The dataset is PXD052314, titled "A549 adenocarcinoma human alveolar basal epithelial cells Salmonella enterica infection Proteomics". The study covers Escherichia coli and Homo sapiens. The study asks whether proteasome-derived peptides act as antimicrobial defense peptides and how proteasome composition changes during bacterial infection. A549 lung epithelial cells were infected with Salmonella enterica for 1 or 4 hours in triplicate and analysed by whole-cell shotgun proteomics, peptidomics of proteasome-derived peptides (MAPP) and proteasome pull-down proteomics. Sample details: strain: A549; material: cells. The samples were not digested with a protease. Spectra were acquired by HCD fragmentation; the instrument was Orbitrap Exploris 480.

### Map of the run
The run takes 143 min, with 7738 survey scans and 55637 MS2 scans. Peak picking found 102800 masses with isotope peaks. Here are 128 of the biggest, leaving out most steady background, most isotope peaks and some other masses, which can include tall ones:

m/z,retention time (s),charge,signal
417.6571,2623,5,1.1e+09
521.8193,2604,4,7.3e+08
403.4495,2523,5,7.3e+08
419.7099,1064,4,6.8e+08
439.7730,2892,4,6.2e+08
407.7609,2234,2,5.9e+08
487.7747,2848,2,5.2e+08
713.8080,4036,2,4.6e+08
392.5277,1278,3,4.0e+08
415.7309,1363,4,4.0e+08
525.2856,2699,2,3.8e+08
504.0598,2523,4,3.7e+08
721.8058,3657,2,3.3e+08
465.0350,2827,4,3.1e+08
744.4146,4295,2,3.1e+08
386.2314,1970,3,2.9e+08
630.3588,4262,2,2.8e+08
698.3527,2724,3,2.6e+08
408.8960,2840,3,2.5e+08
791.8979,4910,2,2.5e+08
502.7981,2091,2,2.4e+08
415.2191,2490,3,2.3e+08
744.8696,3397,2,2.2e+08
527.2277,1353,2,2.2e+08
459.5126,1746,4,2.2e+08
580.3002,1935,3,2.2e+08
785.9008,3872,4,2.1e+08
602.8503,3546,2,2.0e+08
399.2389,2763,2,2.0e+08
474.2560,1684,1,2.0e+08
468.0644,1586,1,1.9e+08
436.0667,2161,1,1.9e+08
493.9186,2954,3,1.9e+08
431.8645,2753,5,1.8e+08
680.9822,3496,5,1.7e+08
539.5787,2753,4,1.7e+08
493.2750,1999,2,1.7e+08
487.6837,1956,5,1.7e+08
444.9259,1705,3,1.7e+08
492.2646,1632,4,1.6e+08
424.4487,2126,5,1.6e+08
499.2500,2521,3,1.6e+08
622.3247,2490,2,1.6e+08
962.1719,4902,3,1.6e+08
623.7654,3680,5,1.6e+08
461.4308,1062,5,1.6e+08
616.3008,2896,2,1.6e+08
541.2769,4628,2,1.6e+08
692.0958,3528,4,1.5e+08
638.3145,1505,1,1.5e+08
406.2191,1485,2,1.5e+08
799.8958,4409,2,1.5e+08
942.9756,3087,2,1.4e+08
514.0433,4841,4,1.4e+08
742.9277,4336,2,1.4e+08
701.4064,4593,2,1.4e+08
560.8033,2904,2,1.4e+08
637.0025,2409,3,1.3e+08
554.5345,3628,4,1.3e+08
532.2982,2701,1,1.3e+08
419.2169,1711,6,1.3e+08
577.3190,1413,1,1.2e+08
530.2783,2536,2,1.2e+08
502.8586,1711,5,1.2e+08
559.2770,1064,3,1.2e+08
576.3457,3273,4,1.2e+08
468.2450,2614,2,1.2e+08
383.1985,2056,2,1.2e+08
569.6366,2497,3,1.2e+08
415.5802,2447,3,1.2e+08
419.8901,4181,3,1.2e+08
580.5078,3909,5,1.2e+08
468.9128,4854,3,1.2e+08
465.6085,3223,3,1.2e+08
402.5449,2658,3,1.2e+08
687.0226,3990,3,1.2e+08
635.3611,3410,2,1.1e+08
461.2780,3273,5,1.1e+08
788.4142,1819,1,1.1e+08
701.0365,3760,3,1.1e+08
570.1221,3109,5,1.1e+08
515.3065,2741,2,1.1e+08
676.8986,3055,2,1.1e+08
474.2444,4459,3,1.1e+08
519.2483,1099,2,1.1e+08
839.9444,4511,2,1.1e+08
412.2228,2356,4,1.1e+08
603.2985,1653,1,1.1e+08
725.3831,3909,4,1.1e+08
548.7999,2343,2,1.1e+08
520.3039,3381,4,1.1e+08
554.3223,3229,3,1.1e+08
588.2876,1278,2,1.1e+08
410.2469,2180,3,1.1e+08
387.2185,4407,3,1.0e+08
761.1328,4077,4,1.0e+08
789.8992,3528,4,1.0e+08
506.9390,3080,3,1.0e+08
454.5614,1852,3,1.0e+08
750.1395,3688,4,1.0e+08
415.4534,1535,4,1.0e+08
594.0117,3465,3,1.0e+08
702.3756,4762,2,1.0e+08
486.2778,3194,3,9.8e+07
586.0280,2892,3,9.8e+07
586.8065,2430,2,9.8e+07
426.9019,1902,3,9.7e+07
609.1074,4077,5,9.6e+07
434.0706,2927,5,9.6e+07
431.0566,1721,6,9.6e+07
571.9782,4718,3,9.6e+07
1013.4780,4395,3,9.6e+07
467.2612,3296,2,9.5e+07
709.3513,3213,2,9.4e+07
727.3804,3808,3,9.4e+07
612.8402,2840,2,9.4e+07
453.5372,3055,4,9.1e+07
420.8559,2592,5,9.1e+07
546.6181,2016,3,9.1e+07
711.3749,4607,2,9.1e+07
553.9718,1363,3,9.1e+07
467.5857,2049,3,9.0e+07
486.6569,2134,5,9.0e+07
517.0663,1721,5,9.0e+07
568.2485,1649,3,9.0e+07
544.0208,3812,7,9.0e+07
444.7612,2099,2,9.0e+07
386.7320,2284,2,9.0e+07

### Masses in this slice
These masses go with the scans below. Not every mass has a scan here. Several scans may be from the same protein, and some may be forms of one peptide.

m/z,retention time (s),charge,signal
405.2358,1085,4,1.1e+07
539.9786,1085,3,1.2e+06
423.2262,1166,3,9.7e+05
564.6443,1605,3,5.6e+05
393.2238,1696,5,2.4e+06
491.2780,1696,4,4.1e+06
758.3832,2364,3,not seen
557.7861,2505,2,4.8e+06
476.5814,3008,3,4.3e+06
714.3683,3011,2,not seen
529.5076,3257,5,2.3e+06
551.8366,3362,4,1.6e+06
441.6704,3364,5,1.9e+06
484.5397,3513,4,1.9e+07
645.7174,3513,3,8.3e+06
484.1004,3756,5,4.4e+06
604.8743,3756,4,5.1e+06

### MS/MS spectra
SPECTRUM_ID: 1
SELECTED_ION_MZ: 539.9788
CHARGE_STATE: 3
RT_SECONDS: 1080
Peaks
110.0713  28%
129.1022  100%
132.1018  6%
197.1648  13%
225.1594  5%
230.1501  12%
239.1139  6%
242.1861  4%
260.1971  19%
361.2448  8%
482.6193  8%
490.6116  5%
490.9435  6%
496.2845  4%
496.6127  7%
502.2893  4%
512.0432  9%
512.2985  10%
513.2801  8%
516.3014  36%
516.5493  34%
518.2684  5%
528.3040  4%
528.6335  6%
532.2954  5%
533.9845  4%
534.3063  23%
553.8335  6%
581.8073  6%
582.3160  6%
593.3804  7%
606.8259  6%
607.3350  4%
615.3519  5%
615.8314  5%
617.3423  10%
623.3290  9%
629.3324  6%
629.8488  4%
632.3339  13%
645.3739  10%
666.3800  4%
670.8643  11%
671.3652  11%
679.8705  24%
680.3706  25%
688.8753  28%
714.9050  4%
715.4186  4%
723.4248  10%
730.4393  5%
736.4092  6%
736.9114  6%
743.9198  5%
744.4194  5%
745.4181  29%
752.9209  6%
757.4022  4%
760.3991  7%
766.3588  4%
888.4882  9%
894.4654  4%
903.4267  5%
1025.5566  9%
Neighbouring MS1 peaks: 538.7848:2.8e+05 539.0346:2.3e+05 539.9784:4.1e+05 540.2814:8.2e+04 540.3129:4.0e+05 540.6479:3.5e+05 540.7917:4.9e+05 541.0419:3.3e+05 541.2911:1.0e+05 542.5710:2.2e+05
Interpretation: KLLTHHKDHFTKL
Est. probability: 0.99
Alternatives: none found
From: T-complex protein 1 subunit beta (CCT2, P78371)
Annotated peaks: 132.1018 -> y1; 260.1971 -> y2; 361.2448 -> y3; 645.3739 -> y5; 760.3991 -> y6; 888.4882 -> y7; 1025.5566 -> y8; 513.2801 -> y8(2+); 581.8073 -> y9(2+); 632.3339 -> y10(2+); 688.8753 -> y11(2+); 745.4181 -> y12(2+); 242.1861 -> b2; 593.3804 -> b5; 730.4393 -> b6; 679.8705 -> b11(2+); 743.9198 -> b12(2+); 623.3290 -> y10-H2O(2+); 736.4092 -> y12-H2O(2+); 736.9114 -> y12-NH3(2+); 225.1594 -> b2-NH3; 670.8643 -> b11-H2O(2+); 534.3063 -> p-NH3(3+); 230.1501 -> int(TK); 239.1139 -> int(TH); 110.0713 -> immonium H; 671.3652 -> b11-H2O(2+) isotope; 680.3706 -> b11(2+) isotope; 744.4194 -> b12(2+) isotope

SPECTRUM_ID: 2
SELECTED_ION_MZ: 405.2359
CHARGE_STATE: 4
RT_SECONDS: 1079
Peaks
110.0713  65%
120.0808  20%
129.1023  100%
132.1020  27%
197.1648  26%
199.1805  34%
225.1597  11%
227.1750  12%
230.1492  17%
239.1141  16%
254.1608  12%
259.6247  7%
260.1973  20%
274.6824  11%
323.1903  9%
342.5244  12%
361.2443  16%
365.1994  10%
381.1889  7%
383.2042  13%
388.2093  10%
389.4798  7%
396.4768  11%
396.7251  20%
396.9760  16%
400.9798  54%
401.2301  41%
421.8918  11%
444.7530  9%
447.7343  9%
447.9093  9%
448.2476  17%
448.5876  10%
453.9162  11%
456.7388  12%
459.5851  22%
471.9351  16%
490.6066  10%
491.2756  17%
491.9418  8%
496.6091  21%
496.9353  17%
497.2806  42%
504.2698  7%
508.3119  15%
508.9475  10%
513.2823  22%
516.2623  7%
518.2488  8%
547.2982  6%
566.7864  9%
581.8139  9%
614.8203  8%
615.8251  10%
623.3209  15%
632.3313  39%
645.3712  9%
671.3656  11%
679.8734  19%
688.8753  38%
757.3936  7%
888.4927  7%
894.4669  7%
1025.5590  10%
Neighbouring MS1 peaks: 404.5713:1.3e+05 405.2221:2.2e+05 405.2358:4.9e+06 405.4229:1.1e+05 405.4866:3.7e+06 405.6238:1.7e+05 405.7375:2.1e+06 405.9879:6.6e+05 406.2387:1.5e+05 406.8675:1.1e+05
The same neutral mass as scan 1, at another charge and at about the same time. Shared peaks include scan 1's y3, y5, y7, y8, y8(2+), y9(2+), y10(2+) and y11(2+).
Interpretation: KLLTHHKDHFTKL
Est. probability: 0.99
Alternatives: none found
From: T-complex protein 1 subunit beta (CCT2, P78371)
Annotated peaks: 132.1020 -> y1; 260.1973 -> y2; 361.2443 -> y3; 508.3119 -> y4; 645.3712 -> y5; 323.1903 -> y5(2+); 888.4927 -> y7; 444.7530 -> y7(2+); 1025.5590 -> y8; 513.2823 -> y8(2+); 342.5244 -> y8(3+); 581.8139 -> y9(2+); 388.2093 -> y9(3+); 632.3313 -> y10(2+); 421.8918 -> y10(3+); 688.8753 -> y11(2+); 459.5851 -> y11(3+); 497.2806 -> y12(3+); 679.8734 -> b11(2+); 504.2698 -> y8-H2O(2+); 623.3209 -> y10-H2O(2+); 225.1597 -> b2-NH3; 547.2982 -> b9-NH3(2+); 671.3656 -> b11-NH3(2+); 400.9798 -> p-NH3(4+); 199.1805 -> int(LL-CO); 227.1750 -> int(LL); 230.1492 -> int(TK); 239.1141 -> int(TH); 381.1889 -> int(HKD); 518.2488 -> int(HHKD); 110.0713 -> immonium H; 120.0808 -> immonium F; 401.2301 -> p-NH3(4+) isotope

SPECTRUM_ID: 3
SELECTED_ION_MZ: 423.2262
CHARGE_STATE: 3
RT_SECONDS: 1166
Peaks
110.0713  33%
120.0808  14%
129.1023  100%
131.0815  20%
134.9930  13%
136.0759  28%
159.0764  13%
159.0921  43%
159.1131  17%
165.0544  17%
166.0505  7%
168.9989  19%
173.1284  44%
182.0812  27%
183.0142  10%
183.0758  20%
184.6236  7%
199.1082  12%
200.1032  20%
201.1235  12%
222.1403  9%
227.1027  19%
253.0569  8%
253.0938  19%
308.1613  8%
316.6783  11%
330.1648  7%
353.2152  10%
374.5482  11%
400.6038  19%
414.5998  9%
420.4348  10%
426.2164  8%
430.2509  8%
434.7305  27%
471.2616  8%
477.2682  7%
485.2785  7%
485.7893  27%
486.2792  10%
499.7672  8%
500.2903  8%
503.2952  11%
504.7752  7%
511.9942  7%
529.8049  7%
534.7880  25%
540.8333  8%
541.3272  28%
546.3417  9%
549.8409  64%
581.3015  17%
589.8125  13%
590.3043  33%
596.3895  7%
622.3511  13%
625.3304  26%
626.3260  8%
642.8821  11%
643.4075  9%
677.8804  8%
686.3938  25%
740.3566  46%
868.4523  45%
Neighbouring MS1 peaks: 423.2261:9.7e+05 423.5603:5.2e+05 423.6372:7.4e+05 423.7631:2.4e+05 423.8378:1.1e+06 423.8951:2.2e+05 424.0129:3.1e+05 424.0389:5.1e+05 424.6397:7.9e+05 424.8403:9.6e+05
Interpretation: AQTVKDSRTVY
Est. probability: 0.99
Alternatives: none found
From: T-complex protein 1 subunit beta (CCT2, P78371)
Annotated peaks: 182.0812 -> y1; 625.3304 -> y5; 740.3566 -> y6; 868.4523 -> y7; 434.7305 -> y7(2+); 534.7880 -> y9(2+); 200.1032 -> b2; 426.2164 -> y7-NH3(2+); 589.8125 -> y10-H2O(2+); 590.3043 -> y10-NH3(2+); 183.0758 -> b2-NH3; 136.0759 -> immonium Y

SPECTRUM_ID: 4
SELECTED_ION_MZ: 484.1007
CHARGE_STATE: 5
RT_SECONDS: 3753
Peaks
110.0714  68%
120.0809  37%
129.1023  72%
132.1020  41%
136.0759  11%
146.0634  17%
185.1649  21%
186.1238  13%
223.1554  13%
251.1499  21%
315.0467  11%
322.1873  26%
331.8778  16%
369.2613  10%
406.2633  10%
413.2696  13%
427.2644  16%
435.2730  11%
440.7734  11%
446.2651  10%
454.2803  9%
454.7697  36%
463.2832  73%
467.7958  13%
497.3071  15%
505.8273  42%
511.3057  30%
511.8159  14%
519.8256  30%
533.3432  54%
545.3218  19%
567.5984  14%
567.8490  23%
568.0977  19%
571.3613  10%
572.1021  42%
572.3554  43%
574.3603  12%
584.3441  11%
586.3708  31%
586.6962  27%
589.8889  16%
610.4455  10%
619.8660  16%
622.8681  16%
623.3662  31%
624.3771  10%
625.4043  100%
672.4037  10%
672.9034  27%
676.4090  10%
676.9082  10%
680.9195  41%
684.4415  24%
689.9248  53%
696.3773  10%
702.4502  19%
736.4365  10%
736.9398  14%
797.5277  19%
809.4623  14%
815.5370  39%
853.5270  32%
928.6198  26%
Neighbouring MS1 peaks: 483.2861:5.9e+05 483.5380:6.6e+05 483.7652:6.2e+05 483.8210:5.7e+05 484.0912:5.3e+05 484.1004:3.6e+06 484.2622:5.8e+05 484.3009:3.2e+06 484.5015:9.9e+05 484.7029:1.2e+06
Interpretation: VLRLKGSGNLEAIHIIKKLGGSL
Est. probability: 0.99
Alternatives: none found
From: T-complex protein 1 subunit beta (CCT2, P78371)
Annotated peaks: 132.1020 -> y1; 446.2651 -> y5; 574.3603 -> y6; 702.4502 -> y7; 815.5370 -> y8; 928.6198 -> y9; 533.3432 -> y10(2+); 589.8889 -> y11(2+); 625.4043 -> y12(2+); 689.9248 -> y13(2+); 369.2613 -> b3; 610.4455 -> b5; 223.1554 -> b6(3+); 406.2633 -> b8(2+); 463.2832 -> b9(2+); 519.8256 -> b10(2+); 584.3441 -> b11(2+); 619.8660 -> b12(2+); 676.4090 -> b13(2+); 572.3554 -> b16(3+); 684.4415 -> y7-H2O; 797.5277 -> y8-H2O; 680.9195 -> y13-H2O(2+); 454.2803 -> b9-H2O(2+); 454.7697 -> b9-NH3(2+); 511.3057 -> b10-NH3(2+); 185.1649 -> a2; 186.1238 -> int(KG); 251.1499 -> int(IH); 322.1873 -> int(AIH); 435.2730 -> int(AIHI); 110.0714 -> immonium H; 676.9082 -> b13(2+) isotope

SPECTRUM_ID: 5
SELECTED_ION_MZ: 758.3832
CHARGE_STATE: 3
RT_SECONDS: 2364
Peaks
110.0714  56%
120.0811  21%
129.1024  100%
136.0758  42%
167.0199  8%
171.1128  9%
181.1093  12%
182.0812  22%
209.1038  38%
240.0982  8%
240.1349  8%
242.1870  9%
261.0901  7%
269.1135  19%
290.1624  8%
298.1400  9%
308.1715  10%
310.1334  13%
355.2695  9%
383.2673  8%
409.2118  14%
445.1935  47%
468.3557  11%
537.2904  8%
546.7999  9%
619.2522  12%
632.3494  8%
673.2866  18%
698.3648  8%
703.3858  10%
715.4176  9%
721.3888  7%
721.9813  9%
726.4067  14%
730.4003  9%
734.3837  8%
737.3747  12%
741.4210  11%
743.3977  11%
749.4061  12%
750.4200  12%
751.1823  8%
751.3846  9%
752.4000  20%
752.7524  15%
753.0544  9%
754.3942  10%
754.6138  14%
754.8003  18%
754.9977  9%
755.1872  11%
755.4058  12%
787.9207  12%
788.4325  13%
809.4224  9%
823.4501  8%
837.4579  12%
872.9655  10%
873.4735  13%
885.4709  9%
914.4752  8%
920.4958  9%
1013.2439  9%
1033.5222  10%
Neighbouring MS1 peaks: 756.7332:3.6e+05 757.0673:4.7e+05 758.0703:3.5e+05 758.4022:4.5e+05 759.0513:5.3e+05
Interpretation: HAVTQLANRTPGKEAVAMESY
Est. probability: 0.99
Alternatives: none found
From: T-complex protein 1 subunit beta (CCT2, P78371)
Annotated peaks: 182.0812 -> y1; 269.1135 -> y2; 209.1038 -> b2; 308.1715 -> b3; 409.2118 -> b4; 721.3888 -> b7; 546.7999 -> b10(2+); 752.4000 -> b14(2+); 787.9207 -> b15(2+); 837.4579 -> b16(2+); 872.9655 -> b17(2+); 290.1624 -> b3-H2O; 632.3494 -> b6-H2O; 703.3858 -> b7-H2O; 743.3977 -> b14-H2O(2+); 181.1093 -> a2; 110.0714 -> immonium H; 136.0758 -> immonium Y; 873.4735 -> b17(2+) isotope

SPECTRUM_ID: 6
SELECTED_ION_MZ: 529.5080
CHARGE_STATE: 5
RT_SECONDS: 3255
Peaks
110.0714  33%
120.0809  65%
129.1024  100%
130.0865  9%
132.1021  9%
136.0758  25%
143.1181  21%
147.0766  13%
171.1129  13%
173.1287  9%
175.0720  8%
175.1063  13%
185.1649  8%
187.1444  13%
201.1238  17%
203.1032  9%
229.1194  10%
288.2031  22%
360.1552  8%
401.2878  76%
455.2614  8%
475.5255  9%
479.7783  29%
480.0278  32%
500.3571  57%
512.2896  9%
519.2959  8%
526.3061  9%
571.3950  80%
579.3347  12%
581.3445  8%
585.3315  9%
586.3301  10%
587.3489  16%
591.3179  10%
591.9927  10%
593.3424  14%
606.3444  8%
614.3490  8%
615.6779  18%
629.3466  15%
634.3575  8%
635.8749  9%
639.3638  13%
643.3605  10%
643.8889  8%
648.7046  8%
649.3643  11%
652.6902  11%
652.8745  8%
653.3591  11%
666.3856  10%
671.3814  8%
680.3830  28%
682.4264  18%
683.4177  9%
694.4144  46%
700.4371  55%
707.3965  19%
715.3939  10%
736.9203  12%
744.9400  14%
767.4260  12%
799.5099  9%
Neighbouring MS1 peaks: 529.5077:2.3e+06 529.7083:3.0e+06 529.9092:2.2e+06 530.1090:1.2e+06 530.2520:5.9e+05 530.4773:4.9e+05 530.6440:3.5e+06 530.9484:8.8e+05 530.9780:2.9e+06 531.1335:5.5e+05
Interpretation: SSKLLTHHKDHFTKLAVEAVLRL
Est. probability: 0.90
Alternatives: none found
From: T-complex protein 1 subunit beta (CCT2, P78371)
Annotated peaks: 132.1021 -> y1; 288.2031 -> y2; 401.2878 -> y3; 500.3571 -> y4; 571.3950 -> y5; 700.4371 -> y6; 799.5099 -> y7; 175.0720 -> b2; 591.9927 -> b15(3+); 615.6779 -> b16(3+); 648.7046 -> b17(3+); 715.3939 -> b19(3+); 682.4264 -> y6-H2O; 683.4177 -> y6-NH3; 147.0766 -> a2; 143.1181 -> int(AV-CO); 171.1129 -> int(AV); 201.1238 -> int(VE-CO); 229.1194 -> int(VE); 110.0714 -> immonium H; 120.0809 -> immonium F

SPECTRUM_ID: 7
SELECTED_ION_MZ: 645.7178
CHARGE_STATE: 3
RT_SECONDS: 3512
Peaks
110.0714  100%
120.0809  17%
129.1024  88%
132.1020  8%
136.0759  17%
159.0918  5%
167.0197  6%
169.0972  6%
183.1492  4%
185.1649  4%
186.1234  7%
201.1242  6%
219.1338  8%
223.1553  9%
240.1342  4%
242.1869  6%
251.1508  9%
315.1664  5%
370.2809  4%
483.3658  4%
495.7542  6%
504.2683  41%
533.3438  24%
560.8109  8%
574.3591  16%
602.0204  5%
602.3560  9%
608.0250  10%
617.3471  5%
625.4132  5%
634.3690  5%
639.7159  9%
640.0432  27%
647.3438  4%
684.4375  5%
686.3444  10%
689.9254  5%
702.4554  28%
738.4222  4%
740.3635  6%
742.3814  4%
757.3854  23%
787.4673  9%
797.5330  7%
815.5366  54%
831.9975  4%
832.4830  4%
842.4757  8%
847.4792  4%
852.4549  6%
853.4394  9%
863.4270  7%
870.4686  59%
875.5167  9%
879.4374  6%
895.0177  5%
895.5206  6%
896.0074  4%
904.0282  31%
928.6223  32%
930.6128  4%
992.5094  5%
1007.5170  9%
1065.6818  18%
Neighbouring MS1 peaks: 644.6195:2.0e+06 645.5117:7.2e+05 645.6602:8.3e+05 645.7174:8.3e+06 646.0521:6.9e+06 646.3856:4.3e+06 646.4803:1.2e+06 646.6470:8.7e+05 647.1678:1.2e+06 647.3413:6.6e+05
Against scan 4, the neutral mass is about 481.34 Da lighter. The peaks in common include that scan's y1, y6, y7, y8, y9, y10(2+) and y13(2+).
Interpretation: KGSGNLEAIHIIKKLGGSL
Est. probability: 0.99
Alternatives: none found
From: T-complex protein 1 subunit beta (CCT2, P78371)
Annotated peaks: 132.1020 -> y1; 219.1338 -> y2; 574.3591 -> y6; 702.4554 -> y7; 815.5366 -> y8; 928.6223 -> y9; 1065.6818 -> y10; 533.3438 -> y10(2+); 689.9254 -> y13(2+); 831.9975 -> y16(2+); 875.5167 -> y17(2+); 904.0282 -> y18(2+); 186.1234 -> b2; 686.3444 -> b7; 757.3854 -> b8; 870.4686 -> b9; 504.2683 -> b10(2+); 560.8109 -> b11(2+); 617.3471 -> b12(2+); 201.1242 -> y2-H2O; 315.1664 -> y4-H2O; 684.4375 -> y7-H2O; 797.5330 -> y8-H2O; 895.0177 -> y18-H2O(2+); 895.5206 -> y18-NH3(2+); 169.0972 -> b2-NH3; 740.3635 -> b8-NH3; 852.4549 -> b9-H2O; 853.4394 -> b9-NH3; 495.7542 -> b10-NH3(2+); 842.4757 -> a9; 639.7159 -> p-H2O(3+); 640.0432 -> p-NH3(3+); 223.1553 -> int(IH-CO); 242.1869 -> int(IK); 251.1508 -> int(IH); 370.2809 -> int(IKK); 483.3658 -> int(IIKK); 110.0714 -> immonium H

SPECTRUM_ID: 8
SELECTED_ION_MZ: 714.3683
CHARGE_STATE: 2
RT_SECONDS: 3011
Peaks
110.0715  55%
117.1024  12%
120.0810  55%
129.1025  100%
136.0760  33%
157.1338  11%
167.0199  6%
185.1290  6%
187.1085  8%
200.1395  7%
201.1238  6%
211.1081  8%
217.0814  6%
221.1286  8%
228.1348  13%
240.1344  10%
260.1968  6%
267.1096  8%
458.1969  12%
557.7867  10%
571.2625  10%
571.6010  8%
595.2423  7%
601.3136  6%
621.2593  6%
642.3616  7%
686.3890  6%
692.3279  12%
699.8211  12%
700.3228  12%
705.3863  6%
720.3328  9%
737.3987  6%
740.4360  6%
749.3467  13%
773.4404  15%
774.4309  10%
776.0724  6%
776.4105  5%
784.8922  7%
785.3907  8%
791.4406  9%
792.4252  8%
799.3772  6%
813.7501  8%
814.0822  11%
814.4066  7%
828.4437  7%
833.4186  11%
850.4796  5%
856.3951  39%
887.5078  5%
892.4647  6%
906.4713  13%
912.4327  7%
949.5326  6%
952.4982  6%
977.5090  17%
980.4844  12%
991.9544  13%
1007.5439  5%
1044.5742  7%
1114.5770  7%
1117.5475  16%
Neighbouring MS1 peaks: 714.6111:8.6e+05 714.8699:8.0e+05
Interpretation: AIEHADFAGVERL
Est. probability: 0.99
Alternatives: none found
From: T-complex protein 1 subunit beta (CCT2, P78371)
Annotated peaks: 791.4406 -> y7; 906.4713 -> y8; 977.5090 -> y9; 1114.5770 -> y10; 557.7867 -> y10(2+); 185.1290 -> b2; 912.4327 -> b9; 773.4404 -> y7-H2O; 157.1338 -> a2; 228.1348 -> int(AGV); 110.0715 -> immonium H; 120.0810 -> immonium F

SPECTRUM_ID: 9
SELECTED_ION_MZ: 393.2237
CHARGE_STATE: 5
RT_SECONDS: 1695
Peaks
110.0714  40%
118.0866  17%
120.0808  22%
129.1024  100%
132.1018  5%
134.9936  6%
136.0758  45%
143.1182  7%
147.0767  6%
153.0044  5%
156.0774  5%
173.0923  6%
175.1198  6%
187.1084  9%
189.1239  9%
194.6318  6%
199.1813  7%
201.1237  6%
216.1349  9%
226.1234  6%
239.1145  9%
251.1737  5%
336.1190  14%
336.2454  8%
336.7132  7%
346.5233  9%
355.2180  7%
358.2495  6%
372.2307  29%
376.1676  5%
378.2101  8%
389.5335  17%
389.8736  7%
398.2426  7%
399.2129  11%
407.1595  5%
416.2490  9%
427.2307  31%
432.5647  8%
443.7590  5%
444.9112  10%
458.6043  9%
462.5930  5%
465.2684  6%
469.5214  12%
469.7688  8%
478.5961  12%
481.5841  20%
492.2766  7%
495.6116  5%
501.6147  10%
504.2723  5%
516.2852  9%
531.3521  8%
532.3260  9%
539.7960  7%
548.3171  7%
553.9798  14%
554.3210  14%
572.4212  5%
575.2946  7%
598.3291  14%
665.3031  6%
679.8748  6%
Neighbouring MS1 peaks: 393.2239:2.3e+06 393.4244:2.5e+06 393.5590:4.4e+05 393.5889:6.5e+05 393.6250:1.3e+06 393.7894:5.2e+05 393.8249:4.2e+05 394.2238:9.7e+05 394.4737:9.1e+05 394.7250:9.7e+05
Interpretation: SSKLLTHHKDHFTKLAV
Est. probability: 0.99
Alternatives: none found
From: T-complex protein 1 subunit beta (CCT2, P78371)
Annotated peaks: 118.0866 -> y1; 189.1239 -> y2; 531.3521 -> y5; 598.3291 -> y10(2+); 444.9112 -> y11(3+); 478.5961 -> y12(3+); 516.2852 -> y13(3+); 553.9798 -> y14(3+); 416.2490 -> b4; 398.2426 -> b4-H2O; 147.0767 -> a2; 504.2723 -> int(THHK); 110.0714 -> immonium H; 120.0808 -> immonium F

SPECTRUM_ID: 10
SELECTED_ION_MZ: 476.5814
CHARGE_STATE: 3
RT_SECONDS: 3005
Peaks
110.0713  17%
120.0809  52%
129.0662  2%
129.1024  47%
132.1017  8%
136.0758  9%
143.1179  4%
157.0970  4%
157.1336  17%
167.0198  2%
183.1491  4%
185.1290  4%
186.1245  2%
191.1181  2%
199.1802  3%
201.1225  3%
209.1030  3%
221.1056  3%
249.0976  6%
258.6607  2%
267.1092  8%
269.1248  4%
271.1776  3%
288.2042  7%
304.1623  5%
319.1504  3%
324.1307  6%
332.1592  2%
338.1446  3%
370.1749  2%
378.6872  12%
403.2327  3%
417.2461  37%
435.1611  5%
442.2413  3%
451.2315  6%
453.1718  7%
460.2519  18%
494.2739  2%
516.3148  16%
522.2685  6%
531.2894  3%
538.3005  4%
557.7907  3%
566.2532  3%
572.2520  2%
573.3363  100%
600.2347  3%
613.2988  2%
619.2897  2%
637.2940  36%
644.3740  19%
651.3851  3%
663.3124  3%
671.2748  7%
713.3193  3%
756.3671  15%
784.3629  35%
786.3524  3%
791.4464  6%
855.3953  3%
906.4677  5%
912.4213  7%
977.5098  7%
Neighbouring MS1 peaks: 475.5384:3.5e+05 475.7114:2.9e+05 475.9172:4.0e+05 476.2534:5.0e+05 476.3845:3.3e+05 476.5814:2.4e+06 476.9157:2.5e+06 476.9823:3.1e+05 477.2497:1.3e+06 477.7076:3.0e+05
The same neutral mass as scan 8, in a different charge state and at about the same time. Shared peaks include that scan's b2, b9, y7, y8, y9 and y10(2+).
Interpretation: AIEHADFAGVERL
Est. probability: 0.99
Alternatives: none found
From: T-complex protein 1 subunit beta (CCT2, P78371)
Annotated peaks: 132.1017 -> y1; 288.2042 -> y2; 417.2461 -> y3; 516.3148 -> y4; 258.6607 -> y4(2+); 573.3363 -> y5; 644.3740 -> y6; 791.4464 -> y7; 906.4677 -> y8; 977.5098 -> y9; 557.7907 -> y10(2+); 185.1290 -> b2; 451.2315 -> b4; 522.2685 -> b5; 637.2940 -> b6; 319.1504 -> b6(2+); 784.3629 -> b7; 855.3953 -> b8; 912.4213 -> b9; 271.1776 -> y2-NH3; 613.2988 -> y11-H2O(2+); 619.2897 -> b6-H2O; 157.1336 -> a2; 494.2739 -> a5; 756.3671 -> a7; 129.0662 -> int(AG); 129.1024 -> int(GV-CO); 157.0970 -> int(GV); 209.1030 -> int(HA); 249.0976 -> int(EH-H2O); 267.1092 -> int(EH); 324.1307 -> int(HAD); 338.1446 -> int(EHA); 442.2413 -> int(GVER); 453.1718 -> int(EHAD); 110.0713 -> immonium H; 120.0809 -> immonium F

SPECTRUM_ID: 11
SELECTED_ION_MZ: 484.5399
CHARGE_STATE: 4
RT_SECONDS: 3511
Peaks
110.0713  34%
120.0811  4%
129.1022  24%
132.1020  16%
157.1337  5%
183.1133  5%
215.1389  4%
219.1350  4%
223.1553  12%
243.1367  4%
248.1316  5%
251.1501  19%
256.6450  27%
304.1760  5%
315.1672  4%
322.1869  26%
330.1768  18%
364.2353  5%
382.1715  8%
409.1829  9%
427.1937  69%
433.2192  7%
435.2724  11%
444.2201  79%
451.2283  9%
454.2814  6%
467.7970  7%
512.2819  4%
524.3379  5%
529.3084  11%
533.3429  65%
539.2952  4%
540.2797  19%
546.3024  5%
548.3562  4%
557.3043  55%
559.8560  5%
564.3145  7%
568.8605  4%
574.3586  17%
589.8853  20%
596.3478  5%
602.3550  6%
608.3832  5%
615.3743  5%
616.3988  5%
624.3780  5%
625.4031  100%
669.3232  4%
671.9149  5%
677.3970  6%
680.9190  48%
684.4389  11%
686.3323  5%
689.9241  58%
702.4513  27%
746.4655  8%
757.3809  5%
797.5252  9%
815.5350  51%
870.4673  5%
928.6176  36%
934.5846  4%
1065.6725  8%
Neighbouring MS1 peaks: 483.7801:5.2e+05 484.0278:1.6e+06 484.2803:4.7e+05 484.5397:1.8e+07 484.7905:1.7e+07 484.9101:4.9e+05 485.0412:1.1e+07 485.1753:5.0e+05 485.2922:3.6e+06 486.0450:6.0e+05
The same neutral mass as scan 7, at another charge and at about the same time. Shared peaks include that scan's y2, y6, y7, y8, y9, y10, y10(2+) and y13(2+).
Interpretation: KGSGNLEAIHIIKKLGGSL
Est. probability: 0.99
Alternatives: none found
From: T-complex protein 1 subunit beta (CCT2, P78371)
Annotated peaks: 132.1020 -> y1; 219.1350 -> y2; 574.3586 -> y6; 702.4513 -> y7; 815.5350 -> y8; 928.6176 -> y9; 1065.6725 -> y10; 533.3429 -> y10(2+); 589.8853 -> y11(2+); 625.4031 -> y12(2+); 689.9241 -> y13(2+); 746.4655 -> y14(2+); 330.1768 -> b4; 444.2201 -> b5; 557.3043 -> b6; 757.3809 -> b8; 870.4673 -> b9; 315.1672 -> y4-H2O; 684.4389 -> y7-H2O; 797.5252 -> y8-H2O; 524.3379 -> y10-H2O(2+); 616.3988 -> y12-H2O(2+); 680.9190 -> y13-H2O(2+); 427.1937 -> b5-NH3; 539.2952 -> b6-H2O; 540.2797 -> b6-NH3; 669.3232 -> b7-NH3; 529.3084 -> a6; 223.1553 -> int(IH-CO); 251.1501 -> int(IH); 322.1869 -> int(AIH); 364.2353 -> int(IHI); 435.2724 -> int(AIHI); 451.2283 -> int(EAIH); 110.0713 -> immonium H

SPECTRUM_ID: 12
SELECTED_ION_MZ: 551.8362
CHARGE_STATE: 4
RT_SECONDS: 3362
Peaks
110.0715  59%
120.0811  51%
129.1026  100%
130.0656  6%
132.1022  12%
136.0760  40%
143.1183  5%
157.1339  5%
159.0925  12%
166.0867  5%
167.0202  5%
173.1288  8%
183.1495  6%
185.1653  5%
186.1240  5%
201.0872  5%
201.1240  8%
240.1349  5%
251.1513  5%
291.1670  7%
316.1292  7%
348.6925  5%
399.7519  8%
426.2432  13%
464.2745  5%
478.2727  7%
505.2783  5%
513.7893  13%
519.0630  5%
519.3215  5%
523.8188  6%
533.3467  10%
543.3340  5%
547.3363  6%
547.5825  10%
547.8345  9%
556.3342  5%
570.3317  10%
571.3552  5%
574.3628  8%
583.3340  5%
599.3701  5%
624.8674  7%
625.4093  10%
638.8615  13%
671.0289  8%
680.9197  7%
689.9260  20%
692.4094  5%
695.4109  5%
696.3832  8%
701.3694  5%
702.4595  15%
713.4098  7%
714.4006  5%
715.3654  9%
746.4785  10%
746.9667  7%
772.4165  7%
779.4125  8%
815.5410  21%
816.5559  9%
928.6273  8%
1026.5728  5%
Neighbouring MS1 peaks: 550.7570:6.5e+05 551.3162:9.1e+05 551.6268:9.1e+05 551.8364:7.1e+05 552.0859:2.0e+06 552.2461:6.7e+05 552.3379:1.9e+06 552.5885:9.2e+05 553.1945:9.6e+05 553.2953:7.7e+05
Relative to scan 4, the neutral mass is about 212.15 Da lighter. Shared peaks include that scan's y1, y6, y7, y8, y9, y10(2+), y12(2+) and y13(2+). Shifted by that mass, divided by the ion's charge: scan 4's b11(2+) to 478.2727 (b9(2+) here), b12(2+) to 513.7893 (b10(2+) here), b13(2+) to 570.3317 (b11(2+) here).
Interpretation: RLKGSGNLEAIHIIKKLGGSL
Est. probability: 0.99
Alternatives: none found
From: T-complex protein 1 subunit beta (CCT2, P78371)
Annotated peaks: 132.1022 -> y1; 574.3628 -> y6; 702.4595 -> y7; 815.5410 -> y8; 928.6273 -> y9; 533.3467 -> y10(2+); 625.4093 -> y12(2+); 689.9260 -> y13(2+); 746.4785 -> y14(2+); 599.3701 -> b6; 713.4098 -> b7; 478.2727 -> b9(2+); 1026.5728 -> b10; 513.7893 -> b10(2+); 570.3317 -> b11(2+); 638.8615 -> b12(2+); 426.2432 -> b12(3+); 695.4109 -> b13(2+); 201.1240 -> y2-H2O; 556.3342 -> y6-H2O; 399.7519 -> y8-NH3(2+); 680.9197 -> y13-H2O(2+); 696.3832 -> b7-NH3; 348.6925 -> b7-NH3(2+); 505.2783 -> b10-NH3(2+); 547.3363 -> p-H2O(4+); 547.5825 -> p-NH3(4+); 186.1240 -> int(KG); 201.0872 -> int(EA); 251.1513 -> int(IH); 316.1292 -> int(GSGN); 110.0715 -> immonium H; 547.8345 -> p-NH3(4+) isotope

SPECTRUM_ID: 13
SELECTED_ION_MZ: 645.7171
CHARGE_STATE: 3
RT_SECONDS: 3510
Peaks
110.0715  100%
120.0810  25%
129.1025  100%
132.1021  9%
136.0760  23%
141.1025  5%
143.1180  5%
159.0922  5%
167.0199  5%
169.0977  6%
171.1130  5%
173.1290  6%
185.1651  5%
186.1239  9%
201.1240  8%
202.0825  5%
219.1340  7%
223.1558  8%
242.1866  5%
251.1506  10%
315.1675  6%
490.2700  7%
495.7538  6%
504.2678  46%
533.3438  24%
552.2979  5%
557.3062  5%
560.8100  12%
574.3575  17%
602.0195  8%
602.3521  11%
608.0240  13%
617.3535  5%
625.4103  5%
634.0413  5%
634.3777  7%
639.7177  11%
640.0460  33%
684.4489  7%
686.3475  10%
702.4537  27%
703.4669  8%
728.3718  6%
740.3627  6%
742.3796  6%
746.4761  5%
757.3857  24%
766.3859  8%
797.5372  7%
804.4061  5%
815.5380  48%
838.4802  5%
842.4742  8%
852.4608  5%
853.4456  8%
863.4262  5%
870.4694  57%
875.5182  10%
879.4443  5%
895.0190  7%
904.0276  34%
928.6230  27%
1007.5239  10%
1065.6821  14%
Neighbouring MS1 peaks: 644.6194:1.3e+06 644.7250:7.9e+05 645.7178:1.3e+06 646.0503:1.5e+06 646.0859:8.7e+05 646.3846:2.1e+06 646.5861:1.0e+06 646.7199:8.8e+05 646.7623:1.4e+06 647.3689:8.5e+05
The same neutral mass as scan 11, at another charge and at about the same time. Recurring here: scan 11's y2, y6, y7, y8, y9, y10, y10(2+) and y12(2+).
Interpretation: KGSGNLEAIHIIKKLGGSL
Est. probability: 0.99
Alternatives: none found
From: T-complex protein 1 subunit beta (CCT2, P78371)
Annotated peaks: 132.1021 -> y1; 219.1340 -> y2; 574.3575 -> y6; 702.4537 -> y7; 815.5380 -> y8; 928.6230 -> y9; 1065.6821 -> y10; 533.3438 -> y10(2+); 625.4103 -> y12(2+); 875.5182 -> y17(2+); 904.0276 -> y18(2+); 186.1239 -> b2; 557.3062 -> b6; 686.3475 -> b7; 757.3857 -> b8; 870.4694 -> b9; 1007.5239 -> b10; 504.2678 -> b10(2+); 560.8100 -> b11(2+); 617.3535 -> b12(2+); 201.1240 -> y2-H2O; 315.1675 -> y4-H2O; 684.4489 -> y7-H2O; 895.0190 -> y18-H2O(2+); 169.0977 -> b2-NH3; 740.3627 -> b8-NH3; 852.4608 -> b9-H2O; 853.4456 -> b9-NH3; 495.7538 -> b10-NH3(2+); 552.2979 -> b11-NH3(2+); 842.4742 -> a9; 639.7177 -> p-H2O(3+); 640.0460 -> p-NH3(3+); 143.1180 -> int(LG-CO); 171.1130 -> int(LG); 202.0825 -> int(GSG); 223.1558 -> int(IH-CO); 242.1866 -> int(IK); 251.1506 -> int(IH); 110.0715 -> immonium H

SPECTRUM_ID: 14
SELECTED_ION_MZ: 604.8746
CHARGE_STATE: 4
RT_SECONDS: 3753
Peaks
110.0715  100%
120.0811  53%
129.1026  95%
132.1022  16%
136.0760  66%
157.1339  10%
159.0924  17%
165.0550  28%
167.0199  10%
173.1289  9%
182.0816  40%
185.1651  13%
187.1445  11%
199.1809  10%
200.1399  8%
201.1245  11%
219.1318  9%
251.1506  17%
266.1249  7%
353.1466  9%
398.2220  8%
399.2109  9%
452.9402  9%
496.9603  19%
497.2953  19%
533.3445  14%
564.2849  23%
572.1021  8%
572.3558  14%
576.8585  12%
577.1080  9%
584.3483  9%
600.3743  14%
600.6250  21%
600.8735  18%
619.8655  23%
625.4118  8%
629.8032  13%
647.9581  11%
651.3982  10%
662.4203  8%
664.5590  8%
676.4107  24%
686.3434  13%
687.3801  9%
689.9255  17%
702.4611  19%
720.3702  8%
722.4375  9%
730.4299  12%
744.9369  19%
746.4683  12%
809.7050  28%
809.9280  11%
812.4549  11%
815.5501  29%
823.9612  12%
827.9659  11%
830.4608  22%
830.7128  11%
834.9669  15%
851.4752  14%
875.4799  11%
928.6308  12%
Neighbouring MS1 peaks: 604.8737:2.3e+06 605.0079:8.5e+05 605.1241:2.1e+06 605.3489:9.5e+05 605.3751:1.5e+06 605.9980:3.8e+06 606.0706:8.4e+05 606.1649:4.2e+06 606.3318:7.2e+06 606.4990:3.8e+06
Same neutral mass as scan 4, at another charge and at about the same time. Recurring here: scan 4's b16(3+), y1, y7, y8, y9, y10(2+), y12(2+) and y13(2+).
Interpretation: VLRLKGSGNLEAIHIIKKLGGSL
Est. probability: 0.90
Alternatives: none found
From: T-complex protein 1 subunit beta (CCT2, P78371)
Annotated peaks: 132.1022 -> y1; 219.1318 -> y2; 702.4611 -> y7; 815.5501 -> y8; 928.6308 -> y9; 533.3445 -> y10(2+); 625.4118 -> y12(2+); 689.9255 -> y13(2+); 746.4683 -> y14(2+); 584.3483 -> b11(2+); 619.8655 -> b12(2+); 676.4107 -> b13(2+); 744.9369 -> b14(2+); 496.9603 -> b14(3+); 572.3558 -> b16(3+); 201.1245 -> y2-H2O; 185.1651 -> a2; 600.3743 -> p-H2O(4+); 600.6250 -> p-NH3(4+); 110.0715 -> immonium H; 497.2953 -> b14(3+) isotope; 600.8735 -> p-NH3(4+) isotope

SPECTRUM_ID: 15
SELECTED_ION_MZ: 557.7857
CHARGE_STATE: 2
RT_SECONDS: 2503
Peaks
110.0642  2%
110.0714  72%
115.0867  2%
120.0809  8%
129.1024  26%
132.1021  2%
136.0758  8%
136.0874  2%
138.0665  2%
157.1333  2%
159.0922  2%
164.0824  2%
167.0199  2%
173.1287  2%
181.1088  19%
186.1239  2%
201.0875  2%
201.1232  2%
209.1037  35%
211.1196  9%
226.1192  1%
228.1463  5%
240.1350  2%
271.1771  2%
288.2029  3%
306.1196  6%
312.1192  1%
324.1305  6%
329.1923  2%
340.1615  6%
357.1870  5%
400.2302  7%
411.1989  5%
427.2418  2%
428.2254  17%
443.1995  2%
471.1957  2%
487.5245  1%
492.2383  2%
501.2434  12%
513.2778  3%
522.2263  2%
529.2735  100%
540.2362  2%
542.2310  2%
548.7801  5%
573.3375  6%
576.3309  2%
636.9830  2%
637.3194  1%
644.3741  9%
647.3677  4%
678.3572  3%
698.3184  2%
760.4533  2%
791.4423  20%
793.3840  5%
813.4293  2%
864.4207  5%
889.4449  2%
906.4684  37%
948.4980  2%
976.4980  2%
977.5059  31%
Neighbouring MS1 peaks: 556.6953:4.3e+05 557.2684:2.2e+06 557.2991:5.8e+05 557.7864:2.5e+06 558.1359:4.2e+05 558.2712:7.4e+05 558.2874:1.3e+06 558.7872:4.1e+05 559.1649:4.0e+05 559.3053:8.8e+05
Against scan 8, this peptide measures about 313.17 Da lighter. Recurring here: scan 8's y7, y8 and y9.
Interpretation: HADFAGVERL
Est. probability: 0.99
Alternatives: none found
From: T-complex protein 1 subunit beta (CCT2, P78371)
Annotated peaks: 132.1021 -> y1; 288.2029 -> y2; 573.3375 -> y5; 644.3741 -> y6; 791.4423 -> y7; 906.4684 -> y8; 977.5059 -> y9; 209.1037 -> b2; 324.1305 -> b3; 471.1957 -> b4; 542.2310 -> b5; 492.2383 -> b9(2+); 271.1771 -> y2-NH3; 889.4449 -> y8-NH3; 306.1196 -> b3-H2O; 181.1088 -> a2; 548.7801 -> p-H2O(2+); 110.0714 -> immonium H; 120.0809 -> immonium F

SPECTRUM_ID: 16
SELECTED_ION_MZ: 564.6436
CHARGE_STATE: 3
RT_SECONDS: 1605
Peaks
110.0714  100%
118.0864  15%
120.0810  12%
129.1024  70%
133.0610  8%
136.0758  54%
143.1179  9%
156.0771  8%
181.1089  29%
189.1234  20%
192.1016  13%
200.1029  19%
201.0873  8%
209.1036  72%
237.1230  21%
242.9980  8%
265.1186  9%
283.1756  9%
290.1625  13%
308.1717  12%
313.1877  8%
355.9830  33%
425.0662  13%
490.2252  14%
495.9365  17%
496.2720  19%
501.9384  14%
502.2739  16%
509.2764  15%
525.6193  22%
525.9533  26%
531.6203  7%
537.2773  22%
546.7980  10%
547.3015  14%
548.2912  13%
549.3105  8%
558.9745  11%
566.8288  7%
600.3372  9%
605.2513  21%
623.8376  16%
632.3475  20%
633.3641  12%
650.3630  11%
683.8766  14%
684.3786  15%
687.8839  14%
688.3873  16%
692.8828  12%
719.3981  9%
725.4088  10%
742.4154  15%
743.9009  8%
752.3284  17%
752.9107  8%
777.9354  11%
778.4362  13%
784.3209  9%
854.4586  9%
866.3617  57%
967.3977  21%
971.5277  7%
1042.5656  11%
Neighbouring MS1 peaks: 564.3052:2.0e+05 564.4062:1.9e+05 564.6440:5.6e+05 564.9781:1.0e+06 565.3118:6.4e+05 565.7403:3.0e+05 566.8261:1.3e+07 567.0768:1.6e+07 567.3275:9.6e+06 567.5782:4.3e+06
Relative to scan 5, the neutral mass is about 581.22 Da lighter. Recurring here: scan 5's b2, b3 and b10(2+).
Interpretation: HAVTQLANRTPGKEAV
Est. probability: 0.99
Alternatives: none found
From: T-complex protein 1 subunit beta (CCT2, P78371)
Annotated peaks: 118.0864 -> y1; 189.1234 -> y2; 600.3372 -> y6; 971.5277 -> y9; 1042.5656 -> y10; 692.8828 -> y13(2+); 742.4154 -> y14(2+); 777.9354 -> y15(2+); 209.1036 -> b2; 308.1717 -> b3; 537.2773 -> b5; 650.3630 -> b6; 496.2720 -> b9(2+); 546.7980 -> b10(2+); 623.8376 -> b12(2+); 687.8839 -> b13(2+); 683.8766 -> y13-H2O(2+); 290.1625 -> b3-H2O; 632.3475 -> b6-H2O; 181.1089 -> a2; 558.9745 -> p-NH3(3+); 201.0873 -> int(EA); 283.1756 -> int(PGK); 313.1877 -> int(QLA); 110.0714 -> immonium H; 684.3786 -> y13-H2O(2+) isotope; 688.3873 -> b13(2+) isotope; 778.4362 -> y15(2+) isotope

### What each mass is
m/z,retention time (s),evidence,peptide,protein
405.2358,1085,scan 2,KLLTHHKDHFTKL,CCT2
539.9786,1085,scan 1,KLLTHHKDHFTKL,CCT2
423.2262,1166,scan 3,AQTVKDSRTVY,CCT2
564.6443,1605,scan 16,HAVTQLANRTPGKEAV,CCT2
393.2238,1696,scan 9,SSKLLTHHKDHFTKLAV,CCT2
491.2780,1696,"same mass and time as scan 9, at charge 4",SSKLLTHHKDHFTKLAV,CCT2
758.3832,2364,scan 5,HAVTQLANRTPGKEAVAMESY,CCT2
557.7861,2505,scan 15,HADFAGVERL,CCT2
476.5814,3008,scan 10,AIEHADFAGVERL,CCT2
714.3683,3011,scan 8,AIEHADFAGVERL,CCT2
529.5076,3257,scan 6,SSKLLTHHKDHFTKLAVEAVLRL,CCT2
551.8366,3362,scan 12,RLKGSGNLEAIHIIKKLGGSL,CCT2
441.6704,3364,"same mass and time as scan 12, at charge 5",RLKGSGNLEAIHIIKKLGGSL,CCT2
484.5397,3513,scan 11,KGSGNLEAIHIIKKLGGSL,CCT2
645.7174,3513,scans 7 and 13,KGSGNLEAIHIIKKLGGSL,CCT2
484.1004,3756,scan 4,VLRLKGSGNLEAIHIIKKLGGSL,CCT2
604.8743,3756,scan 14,VLRLKGSGNLEAIHIIKKLGGSL,CCT2

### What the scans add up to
- Scans 1, 2, 3, 4, 5, 6, 7, 8, 9, 10, 11, 12, 13, 14, 15 and 16: 11 peptides of T-complex protein 1 subunit beta (CCT2, P78371). These scans cover residues 168-209, 311-323, 398-408 and 419-439 of its 535 residues.